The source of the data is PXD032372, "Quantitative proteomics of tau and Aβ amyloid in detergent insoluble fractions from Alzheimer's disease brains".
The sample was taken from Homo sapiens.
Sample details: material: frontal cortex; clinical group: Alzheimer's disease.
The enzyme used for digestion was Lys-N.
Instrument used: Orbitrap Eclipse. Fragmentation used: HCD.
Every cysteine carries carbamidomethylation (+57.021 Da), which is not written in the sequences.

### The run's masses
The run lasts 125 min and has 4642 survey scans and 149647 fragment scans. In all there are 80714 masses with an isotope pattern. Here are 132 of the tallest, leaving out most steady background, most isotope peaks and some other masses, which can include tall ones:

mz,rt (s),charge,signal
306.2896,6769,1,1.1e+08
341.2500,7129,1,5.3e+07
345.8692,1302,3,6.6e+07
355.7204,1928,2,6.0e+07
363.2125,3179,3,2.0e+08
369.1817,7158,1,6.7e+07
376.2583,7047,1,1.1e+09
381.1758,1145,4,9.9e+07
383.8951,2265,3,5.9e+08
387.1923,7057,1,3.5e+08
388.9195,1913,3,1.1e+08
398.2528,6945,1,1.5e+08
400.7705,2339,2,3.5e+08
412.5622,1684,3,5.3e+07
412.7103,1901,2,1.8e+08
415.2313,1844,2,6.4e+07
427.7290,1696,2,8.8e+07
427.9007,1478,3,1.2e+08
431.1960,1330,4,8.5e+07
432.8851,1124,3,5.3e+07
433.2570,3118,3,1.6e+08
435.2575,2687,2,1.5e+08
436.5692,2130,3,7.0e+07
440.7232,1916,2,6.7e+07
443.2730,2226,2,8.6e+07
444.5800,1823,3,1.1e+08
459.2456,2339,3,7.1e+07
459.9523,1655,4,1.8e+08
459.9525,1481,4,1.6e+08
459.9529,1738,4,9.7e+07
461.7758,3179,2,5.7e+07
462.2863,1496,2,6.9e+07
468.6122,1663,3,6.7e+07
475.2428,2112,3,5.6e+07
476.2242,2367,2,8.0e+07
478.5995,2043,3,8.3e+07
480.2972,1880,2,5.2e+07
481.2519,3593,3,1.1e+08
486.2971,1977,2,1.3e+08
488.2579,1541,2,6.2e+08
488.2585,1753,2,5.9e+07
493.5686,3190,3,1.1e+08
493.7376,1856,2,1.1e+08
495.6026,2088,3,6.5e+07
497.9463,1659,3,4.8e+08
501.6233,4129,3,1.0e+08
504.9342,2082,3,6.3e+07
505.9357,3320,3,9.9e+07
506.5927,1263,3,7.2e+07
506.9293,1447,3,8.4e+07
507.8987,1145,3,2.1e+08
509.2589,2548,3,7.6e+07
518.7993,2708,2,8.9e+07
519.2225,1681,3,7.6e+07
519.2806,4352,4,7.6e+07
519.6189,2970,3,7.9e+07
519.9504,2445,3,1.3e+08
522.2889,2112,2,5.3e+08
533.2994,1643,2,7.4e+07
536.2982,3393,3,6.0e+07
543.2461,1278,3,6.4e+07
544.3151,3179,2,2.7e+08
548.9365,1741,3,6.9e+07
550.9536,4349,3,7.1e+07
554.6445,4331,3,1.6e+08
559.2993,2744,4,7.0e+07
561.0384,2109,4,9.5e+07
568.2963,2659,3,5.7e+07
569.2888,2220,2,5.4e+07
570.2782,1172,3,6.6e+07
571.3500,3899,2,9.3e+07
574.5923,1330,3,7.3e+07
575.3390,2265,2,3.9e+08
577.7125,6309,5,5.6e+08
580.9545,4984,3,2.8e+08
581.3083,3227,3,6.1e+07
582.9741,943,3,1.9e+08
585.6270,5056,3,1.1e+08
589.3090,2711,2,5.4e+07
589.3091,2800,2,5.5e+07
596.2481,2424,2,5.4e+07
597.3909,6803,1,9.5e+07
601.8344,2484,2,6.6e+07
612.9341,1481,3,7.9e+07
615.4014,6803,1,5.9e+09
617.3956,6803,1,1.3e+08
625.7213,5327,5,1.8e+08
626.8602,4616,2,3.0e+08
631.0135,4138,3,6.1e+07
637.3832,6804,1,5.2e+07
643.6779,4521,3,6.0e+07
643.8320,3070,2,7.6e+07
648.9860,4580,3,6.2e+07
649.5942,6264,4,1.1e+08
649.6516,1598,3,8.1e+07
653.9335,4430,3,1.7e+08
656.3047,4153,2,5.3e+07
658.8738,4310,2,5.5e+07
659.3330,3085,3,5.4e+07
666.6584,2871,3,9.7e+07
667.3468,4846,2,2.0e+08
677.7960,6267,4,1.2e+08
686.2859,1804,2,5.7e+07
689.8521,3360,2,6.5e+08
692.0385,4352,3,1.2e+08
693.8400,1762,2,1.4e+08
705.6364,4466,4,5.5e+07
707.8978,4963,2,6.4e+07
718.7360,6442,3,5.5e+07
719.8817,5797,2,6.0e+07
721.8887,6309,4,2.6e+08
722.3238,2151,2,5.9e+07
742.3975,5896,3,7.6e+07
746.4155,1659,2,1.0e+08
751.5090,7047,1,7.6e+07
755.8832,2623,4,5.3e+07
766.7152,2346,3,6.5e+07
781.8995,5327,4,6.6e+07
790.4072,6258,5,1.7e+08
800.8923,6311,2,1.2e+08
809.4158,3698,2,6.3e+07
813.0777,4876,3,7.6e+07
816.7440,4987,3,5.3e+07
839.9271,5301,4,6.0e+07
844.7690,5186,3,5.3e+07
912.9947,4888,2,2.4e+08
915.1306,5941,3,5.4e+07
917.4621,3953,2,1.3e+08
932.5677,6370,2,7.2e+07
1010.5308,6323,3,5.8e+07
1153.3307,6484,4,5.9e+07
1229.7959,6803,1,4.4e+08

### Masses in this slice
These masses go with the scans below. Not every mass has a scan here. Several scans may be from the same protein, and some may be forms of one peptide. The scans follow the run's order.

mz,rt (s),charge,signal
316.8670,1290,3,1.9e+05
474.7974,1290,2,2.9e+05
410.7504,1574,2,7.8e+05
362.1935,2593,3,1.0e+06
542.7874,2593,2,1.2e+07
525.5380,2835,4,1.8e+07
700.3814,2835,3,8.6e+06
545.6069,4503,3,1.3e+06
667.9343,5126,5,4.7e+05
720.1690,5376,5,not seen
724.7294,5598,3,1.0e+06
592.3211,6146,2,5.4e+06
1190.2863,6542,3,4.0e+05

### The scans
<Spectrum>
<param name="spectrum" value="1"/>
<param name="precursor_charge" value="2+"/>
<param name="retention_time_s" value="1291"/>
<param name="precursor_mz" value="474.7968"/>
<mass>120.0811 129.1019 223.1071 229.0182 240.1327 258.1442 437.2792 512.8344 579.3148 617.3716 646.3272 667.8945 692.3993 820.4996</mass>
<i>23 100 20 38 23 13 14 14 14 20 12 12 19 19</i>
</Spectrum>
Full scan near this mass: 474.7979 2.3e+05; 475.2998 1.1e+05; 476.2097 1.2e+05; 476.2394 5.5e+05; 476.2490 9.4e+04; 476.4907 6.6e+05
Peak assignments:
m/z 223.11: y2
m/z 579.31: y5
m/z 692.40: y6
m/z 820.50: y7
m/z 437.28: b7^2
m/z 120.08: immonium F
Best candidate: KKLVEKFG
Reliability: very high, 99%

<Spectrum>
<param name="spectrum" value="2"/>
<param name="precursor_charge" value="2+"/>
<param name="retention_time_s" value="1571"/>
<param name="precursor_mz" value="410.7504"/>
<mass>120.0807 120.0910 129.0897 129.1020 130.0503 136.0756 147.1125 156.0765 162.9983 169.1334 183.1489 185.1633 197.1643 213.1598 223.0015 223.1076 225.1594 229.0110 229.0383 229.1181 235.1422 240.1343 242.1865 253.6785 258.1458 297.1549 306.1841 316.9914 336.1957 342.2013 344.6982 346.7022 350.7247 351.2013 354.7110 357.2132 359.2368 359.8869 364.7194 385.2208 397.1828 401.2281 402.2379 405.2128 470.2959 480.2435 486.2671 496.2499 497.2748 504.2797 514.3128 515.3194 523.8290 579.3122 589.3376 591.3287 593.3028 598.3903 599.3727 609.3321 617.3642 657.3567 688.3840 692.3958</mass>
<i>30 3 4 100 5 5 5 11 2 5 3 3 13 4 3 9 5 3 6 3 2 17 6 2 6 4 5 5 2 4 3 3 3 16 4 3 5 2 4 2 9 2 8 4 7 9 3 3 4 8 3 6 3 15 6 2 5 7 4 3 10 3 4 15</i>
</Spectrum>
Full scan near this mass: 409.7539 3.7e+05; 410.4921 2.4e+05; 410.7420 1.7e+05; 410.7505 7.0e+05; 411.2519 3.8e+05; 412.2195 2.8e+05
Against scan 1, this peptide measures about 128.09 Da lighter. The peaks in common include scan 1's y2, y5 and y6.
Peak assignments:
m/z 223.11: y2
m/z 351.20: y3
m/z 480.24: y4
m/z 579.31: y5
m/z 692.40: y6
m/z 346.70: y6^2
m/z 242.19: b2
m/z 470.30: b4
m/z 598.39: b5
m/z 225.16: b2-NH3
m/z 364.72: b6-NH3^2
m/z 402.24: prec-NH3^2
m/z 342.20: int. LVE
m/z 357.21: int. VEK
m/z 405.21: int. EKF
m/z 504.28: int. VEKF
m/z 120.08: immonium F
Best candidate: KLVEKFG
Reliability: high, 95%

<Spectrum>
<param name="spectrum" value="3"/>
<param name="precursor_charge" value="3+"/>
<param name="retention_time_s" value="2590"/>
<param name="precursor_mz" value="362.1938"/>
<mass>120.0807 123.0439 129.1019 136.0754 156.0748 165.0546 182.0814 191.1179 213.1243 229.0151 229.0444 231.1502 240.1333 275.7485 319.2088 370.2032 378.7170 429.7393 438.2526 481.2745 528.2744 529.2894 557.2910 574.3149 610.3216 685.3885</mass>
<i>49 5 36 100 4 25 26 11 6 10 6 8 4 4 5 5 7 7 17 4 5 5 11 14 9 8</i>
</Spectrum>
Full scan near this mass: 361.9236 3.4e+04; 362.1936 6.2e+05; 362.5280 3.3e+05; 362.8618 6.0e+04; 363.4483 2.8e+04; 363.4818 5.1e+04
Peak assignments:
m/z 182.08: y1
m/z 557.29: b5
m/z 685.39: b6
m/z 378.72: b7^2
m/z 240.13: b2-H2O
m/z 370.20: b7-NH3^2
m/z 120.08: immonium F
m/z 136.08: immonium Y
Best candidate: KEEGLKAFY
Reliability: very high, 99%

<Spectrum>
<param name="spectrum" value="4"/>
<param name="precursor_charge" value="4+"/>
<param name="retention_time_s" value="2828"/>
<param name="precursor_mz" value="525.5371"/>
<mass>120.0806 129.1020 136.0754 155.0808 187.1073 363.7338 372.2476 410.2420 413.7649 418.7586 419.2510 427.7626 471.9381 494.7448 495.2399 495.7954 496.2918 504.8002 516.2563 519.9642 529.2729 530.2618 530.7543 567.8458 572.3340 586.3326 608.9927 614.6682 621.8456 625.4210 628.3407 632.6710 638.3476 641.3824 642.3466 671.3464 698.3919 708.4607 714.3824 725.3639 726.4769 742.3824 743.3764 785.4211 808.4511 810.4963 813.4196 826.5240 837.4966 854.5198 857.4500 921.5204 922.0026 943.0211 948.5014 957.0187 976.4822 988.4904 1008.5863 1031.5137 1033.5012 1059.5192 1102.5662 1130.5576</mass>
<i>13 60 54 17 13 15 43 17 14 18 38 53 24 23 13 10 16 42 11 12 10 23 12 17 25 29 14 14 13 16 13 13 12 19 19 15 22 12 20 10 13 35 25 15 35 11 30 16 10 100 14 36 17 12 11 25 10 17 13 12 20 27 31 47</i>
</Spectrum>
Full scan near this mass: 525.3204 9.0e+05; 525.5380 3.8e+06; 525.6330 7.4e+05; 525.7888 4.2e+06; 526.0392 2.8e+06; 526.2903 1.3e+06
Peak assignments:
m/z 187.11: y2
m/z 529.27: y5
m/z 642.35: y6
m/z 857.45: y8
m/z 625.42: b5
m/z 363.73: b6^2
m/z 854.52: b7
m/z 427.76: b7^2
m/z 1008.59: b9
m/z 504.80: b9^2
m/z 586.33: b10^2
m/z 621.85: b11^2
m/z 614.67: b16^3
m/z 957.02: b17^2
m/z 638.35: b17^3
m/z 1130.56: y11-H2O
m/z 837.50: b7-NH3
m/z 418.76: b7-H2O^2
m/z 419.25: b7-NH3^2
m/z 495.80: b9-H2O^2
m/z 496.29: b9-NH3^2
m/z 948.50: b17-NH3^2
m/z 826.52: a7
m/z 155.08: int. PG
m/z 136.08: immonium Y
Best candidate: KVRIQTQPGYANTLRDAAP
Reliability: very high, 99%

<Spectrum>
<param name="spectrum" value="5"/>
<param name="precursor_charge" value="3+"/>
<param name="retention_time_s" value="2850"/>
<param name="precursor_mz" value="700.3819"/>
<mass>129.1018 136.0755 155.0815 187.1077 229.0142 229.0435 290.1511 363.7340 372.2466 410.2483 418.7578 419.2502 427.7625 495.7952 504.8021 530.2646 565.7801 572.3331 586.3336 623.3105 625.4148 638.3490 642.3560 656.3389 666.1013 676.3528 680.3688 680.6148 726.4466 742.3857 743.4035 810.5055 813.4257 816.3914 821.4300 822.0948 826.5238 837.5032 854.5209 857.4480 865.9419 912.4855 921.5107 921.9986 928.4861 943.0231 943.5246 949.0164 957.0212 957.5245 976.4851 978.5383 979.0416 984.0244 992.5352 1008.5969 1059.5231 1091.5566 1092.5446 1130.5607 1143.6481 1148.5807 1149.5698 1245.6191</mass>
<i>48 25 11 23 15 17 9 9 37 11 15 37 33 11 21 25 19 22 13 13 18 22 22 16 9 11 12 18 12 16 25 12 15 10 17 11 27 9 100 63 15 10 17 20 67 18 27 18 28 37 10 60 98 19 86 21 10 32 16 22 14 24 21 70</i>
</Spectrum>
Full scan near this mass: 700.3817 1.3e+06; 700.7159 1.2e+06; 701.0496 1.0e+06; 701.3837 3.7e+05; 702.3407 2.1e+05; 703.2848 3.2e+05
The same neutral mass as scan 4, in a different charge state and at about the same time. Recurring here: that scan's b7^2, b9, b9^2, b10^2, b17^2, y2, y6 and y8.
Peak assignments:
m/z 187.11: y2
m/z 642.36: y6
m/z 743.40: y7
m/z 857.45: y8
m/z 928.49: y9
m/z 1091.56: y10
m/z 1148.58: y11
m/z 1245.62: y12
m/z 623.31: y12^2
m/z 625.41: b5
m/z 363.73: b6^2
m/z 854.52: b7
m/z 427.76: b7^2
m/z 1008.60: b9
m/z 504.80: b9^2
m/z 586.33: b10^2
m/z 921.51: b16^2
m/z 957.02: b17^2
m/z 992.54: b18^2
m/z 1130.56: y11-H2O
m/z 565.78: y11-H2O^2
m/z 837.50: b7-NH3
m/z 418.76: b7-H2O^2
m/z 419.25: b7-NH3^2
m/z 495.80: b9-H2O^2
m/z 984.02: b18-NH3^2
m/z 826.52: a7
m/z 155.08: int. PG
m/z 136.08: immonium Y
m/z 957.52: b17^2 iso1
Best candidate: KVRIQTQPGYANTLRDAAP
Reliability: very high, 99%

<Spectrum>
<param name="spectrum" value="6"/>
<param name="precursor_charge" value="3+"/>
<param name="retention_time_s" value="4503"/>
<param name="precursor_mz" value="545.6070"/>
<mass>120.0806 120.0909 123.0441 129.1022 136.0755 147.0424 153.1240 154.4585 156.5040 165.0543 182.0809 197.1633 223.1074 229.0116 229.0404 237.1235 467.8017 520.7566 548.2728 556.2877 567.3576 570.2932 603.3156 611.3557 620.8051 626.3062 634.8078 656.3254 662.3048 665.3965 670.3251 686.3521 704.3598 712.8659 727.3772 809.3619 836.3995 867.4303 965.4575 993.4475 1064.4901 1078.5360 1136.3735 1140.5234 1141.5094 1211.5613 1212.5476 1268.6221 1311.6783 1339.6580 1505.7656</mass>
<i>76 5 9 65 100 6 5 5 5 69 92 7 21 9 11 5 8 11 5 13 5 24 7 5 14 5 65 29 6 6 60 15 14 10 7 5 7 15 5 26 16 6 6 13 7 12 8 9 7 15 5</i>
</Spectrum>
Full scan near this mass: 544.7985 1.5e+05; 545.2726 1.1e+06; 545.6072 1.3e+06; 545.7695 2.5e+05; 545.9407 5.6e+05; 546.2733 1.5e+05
Peak assignments:
m/z 182.08: y1
m/z 520.76: b8^2
m/z 570.29: b9^2
m/z 1268.62: b10
m/z 634.81: b10^2
m/z 1339.66: b11
m/z 670.33: b11^2
m/z 626.31: b10-NH3^2
m/z 120.08: immonium F
m/z 136.08: immonium Y
Best candidate: KFACFERTVEALY with an M+1 precursor
Reliability: high, 90%

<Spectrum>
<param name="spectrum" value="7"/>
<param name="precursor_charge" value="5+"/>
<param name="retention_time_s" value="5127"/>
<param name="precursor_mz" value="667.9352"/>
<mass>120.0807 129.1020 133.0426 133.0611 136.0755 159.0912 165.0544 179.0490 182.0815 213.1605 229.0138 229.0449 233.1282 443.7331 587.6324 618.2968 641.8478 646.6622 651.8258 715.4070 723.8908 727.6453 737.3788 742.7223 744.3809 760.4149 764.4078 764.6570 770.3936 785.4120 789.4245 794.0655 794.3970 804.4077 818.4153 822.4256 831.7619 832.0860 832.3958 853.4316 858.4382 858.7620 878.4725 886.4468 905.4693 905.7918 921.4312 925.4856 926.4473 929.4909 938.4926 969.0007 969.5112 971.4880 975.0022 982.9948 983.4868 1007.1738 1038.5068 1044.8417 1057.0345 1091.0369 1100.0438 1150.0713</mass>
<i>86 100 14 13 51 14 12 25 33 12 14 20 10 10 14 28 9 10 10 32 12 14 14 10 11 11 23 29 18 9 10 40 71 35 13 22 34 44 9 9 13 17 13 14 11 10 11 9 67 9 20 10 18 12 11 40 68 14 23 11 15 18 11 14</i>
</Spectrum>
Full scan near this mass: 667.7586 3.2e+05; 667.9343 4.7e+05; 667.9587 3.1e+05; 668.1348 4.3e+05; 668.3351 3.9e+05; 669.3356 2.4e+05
Peak assignments:
m/z 715.41: y7
m/z 878.47: y8
m/z 1038.51: y9
m/z 926.45: b17^2
m/z 982.99: b18^2
m/z 1100.04: b20^2
m/z 921.43: y17-H2O^2
m/z 1091.04: b20-H2O^2
m/z 120.08: immonium F
m/z 133.04: immonium C(cam)
m/z 136.08: immonium Y
m/z 159.09: immonium W
Best candidate: KRLAGGDWFTSRTSACGLFSVCYPRVSSAV
Reliability: low, 60%
Runners-up: other (low, 40%)

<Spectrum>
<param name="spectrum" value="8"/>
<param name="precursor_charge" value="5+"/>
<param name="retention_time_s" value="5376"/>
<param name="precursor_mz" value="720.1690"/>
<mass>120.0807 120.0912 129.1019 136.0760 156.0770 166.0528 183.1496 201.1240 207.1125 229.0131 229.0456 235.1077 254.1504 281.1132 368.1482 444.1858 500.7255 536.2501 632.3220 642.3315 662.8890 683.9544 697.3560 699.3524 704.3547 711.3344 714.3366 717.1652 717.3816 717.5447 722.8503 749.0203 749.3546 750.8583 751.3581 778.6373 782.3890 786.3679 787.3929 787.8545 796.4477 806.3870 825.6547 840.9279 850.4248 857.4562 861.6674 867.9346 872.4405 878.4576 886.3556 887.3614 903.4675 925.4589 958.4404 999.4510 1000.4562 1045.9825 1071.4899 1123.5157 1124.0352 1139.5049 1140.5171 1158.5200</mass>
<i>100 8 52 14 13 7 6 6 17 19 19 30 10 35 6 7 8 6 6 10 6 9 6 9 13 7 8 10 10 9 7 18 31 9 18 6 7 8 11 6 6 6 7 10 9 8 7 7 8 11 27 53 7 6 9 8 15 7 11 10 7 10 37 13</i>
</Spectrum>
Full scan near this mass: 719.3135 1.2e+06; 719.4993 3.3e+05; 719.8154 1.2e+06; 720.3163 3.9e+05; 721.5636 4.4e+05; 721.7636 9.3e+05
Peak assignments:
m/z 156.08: y1
m/z 787.85: y14^2
m/z 749.02: y20^3
m/z 796.45: b8
m/z 120.08: immonium F
m/z 749.35: y20^3 iso1
Best candidate: KAVGPEITKTDLVPAFQNLMKDCEAEVRAAASH
Reliability: low, 60%
Runners-up: other (low, 40%)

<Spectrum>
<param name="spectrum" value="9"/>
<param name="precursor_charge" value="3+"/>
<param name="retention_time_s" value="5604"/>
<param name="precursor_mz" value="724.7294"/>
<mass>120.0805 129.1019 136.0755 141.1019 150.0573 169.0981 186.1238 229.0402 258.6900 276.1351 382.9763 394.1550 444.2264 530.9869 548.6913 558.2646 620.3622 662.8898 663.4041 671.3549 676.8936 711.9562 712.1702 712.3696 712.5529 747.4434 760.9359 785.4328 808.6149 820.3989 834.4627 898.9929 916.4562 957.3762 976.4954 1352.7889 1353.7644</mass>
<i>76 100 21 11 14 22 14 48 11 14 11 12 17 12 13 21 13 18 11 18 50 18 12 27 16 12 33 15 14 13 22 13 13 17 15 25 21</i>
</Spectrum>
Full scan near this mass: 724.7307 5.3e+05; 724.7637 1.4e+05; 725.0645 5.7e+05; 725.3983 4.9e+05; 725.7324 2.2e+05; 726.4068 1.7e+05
Peak assignments:
m/z 150.06: y1
m/z 820.40: y7
m/z 1352.79: b13
m/z 676.89: b13^2
m/z 760.94: b15^2
m/z 834.46: b16^2
m/z 141.10: b3-H2O^2
m/z 558.26: int. PAFQN
m/z 120.08: immonium F
Best candidate: KAVGPEITKTDLVPAFQNLM
Reliability: low, 60%
Runners-up: other (low, 40%)

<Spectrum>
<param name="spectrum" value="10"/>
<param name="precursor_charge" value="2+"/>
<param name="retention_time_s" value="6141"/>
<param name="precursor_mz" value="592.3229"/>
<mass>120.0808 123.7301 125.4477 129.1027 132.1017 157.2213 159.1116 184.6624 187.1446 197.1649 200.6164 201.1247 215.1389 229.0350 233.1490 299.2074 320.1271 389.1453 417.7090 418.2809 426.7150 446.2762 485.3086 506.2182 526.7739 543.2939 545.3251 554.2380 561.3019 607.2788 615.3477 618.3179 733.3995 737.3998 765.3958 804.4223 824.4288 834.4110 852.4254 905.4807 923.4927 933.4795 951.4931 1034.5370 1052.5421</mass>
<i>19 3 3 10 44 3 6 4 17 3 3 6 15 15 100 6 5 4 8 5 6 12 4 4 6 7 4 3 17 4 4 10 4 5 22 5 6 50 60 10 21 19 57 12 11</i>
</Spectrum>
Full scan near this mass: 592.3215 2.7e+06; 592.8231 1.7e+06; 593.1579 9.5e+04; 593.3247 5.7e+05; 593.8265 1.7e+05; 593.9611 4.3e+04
Peak assignments:
m/z 132.10: y1
m/z 233.15: y2
m/z 299.21: b3
m/z 446.28: b4
m/z 561.30: b5
m/z 618.32: b6
m/z 765.40: b7
m/z 852.43: b8
m/z 426.72: b8^2
m/z 951.49: b9
m/z 1052.54: b10
m/z 526.77: b10^2
m/z 215.14: y2-H2O
m/z 543.29: b5-H2O
m/z 834.41: b8-H2O
m/z 417.71: b8-H2O^2
m/z 933.48: b9-H2O
m/z 1034.54: b10-H2O
m/z 418.28: a4
m/z 737.40: a7
m/z 824.43: a8
m/z 923.49: a9
m/z 201.12: int. VT
m/z 120.08: immonium F
Best candidate: KGIFN(deam)GFSVTL
Reliability: very high, 99%

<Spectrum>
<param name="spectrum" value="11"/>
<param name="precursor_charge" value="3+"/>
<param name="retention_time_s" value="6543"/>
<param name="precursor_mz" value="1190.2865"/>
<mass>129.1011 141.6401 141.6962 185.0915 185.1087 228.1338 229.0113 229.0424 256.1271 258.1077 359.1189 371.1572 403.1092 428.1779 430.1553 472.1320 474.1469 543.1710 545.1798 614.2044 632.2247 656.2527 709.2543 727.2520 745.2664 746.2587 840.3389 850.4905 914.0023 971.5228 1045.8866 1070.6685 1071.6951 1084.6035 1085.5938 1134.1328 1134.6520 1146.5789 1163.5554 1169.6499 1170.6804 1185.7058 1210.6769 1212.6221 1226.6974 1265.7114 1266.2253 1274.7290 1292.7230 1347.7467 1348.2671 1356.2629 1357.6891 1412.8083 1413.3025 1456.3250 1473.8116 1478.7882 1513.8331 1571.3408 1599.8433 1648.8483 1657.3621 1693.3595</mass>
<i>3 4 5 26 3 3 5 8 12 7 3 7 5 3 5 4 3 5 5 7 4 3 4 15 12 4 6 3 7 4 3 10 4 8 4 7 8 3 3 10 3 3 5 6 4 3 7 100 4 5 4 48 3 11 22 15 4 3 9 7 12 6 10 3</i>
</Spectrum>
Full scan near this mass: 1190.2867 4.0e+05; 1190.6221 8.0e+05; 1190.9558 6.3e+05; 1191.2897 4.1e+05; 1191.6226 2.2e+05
Peak assignments:
m/z 1070.67: y9
m/z 1185.71: y10
m/z 914.00: y15^2
m/z 971.52: y16^2
m/z 1084.60: y18^2
m/z 1134.13: y19^2
m/z 1169.65: y20^2
m/z 1274.73: y22^2
m/z 1356.26: y23^2
m/z 1412.81: y24^2
m/z 1456.33: y25^2
m/z 1513.83: y26^2
m/z 1571.34: y27^2
m/z 1599.84: y28^2
m/z 1657.36: y29^2
m/z 185.09: b2
m/z 256.13: b3
m/z 371.16: b4
m/z 428.18: b5
m/z 745.27: b8
m/z 129.10: y1-H2O
m/z 1265.71: y22-H2O^2
m/z 1266.23: y22-NH3^2
m/z 1347.75: y23-NH3^2
m/z 1648.85: y29-NH3^2
m/z 727.25: b8-H2O
m/z 840.34: b9-H2O
m/z 228.13: a3
m/z 258.11: int. AAD
m/z 359.12: int. NED
m/z 403.11: int. DGDD
m/z 1413.30: y24^2 iso1
Best candidate: (ac)-AAADGDDSLYPIAVLIDELRNEDVQLRLNSIK
Reliability: very high, 99%

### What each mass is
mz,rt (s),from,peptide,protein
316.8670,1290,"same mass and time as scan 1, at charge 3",KKLVEKFG,PPP2R1A
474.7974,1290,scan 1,KKLVEKFG,PPP2R1A
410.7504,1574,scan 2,KLVEKFG,PPP2R1A
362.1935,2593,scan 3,KEEGLKAFY,SLC25A3
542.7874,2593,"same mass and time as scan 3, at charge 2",KEEGLKAFY,SLC25A3
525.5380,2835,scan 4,KVRIQTQPGYANTLRDAAP,SLC25A3
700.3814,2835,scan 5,KVRIQTQPGYANTLRDAAP,SLC25A3
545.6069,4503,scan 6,KFACFERTVEALY with an M+1 precursor,SLC25A3
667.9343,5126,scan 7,KRLAGGDWFTSRTSACGLFSVCYPRVSSAV (uncertain),"PPP2R1A, if the peptide is right"
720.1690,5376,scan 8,KAVGPEITKTDLVPAFQNLMKDCEAEVRAAASH (uncertain),"PPP2R1A, if the peptide is right"
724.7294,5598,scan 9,KAVGPEITKTDLVPAFQNLM (uncertain),"PPP2R1A, if the peptide is right"
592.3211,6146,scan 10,KGIFN(deam)GFSVTL,SLC25A3
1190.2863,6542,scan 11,(ac)-AAADGDDSLYPIAVLIDELRNEDVQLRLNSIK,PPP2R1A

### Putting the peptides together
- Scans 1, 2 and 11: 3 peptides of Serine/threonine-protein phosphatase 2A 65 kDa regulatory subunit A alpha isoform (PPP2R1A, P30153). These scans cover residues 2-33 and 467-474 of its 589 residues. Scans 7, 8 and 9 may belong here too.
- Scans 3, 4, 5, 6 and 10: 4 peptides of Solute carrier family 25 member 3 (SLC25A3, Q00325). These scans cover residues 101-111, 187-205, 209-217 and 234-246 of its 362 residues.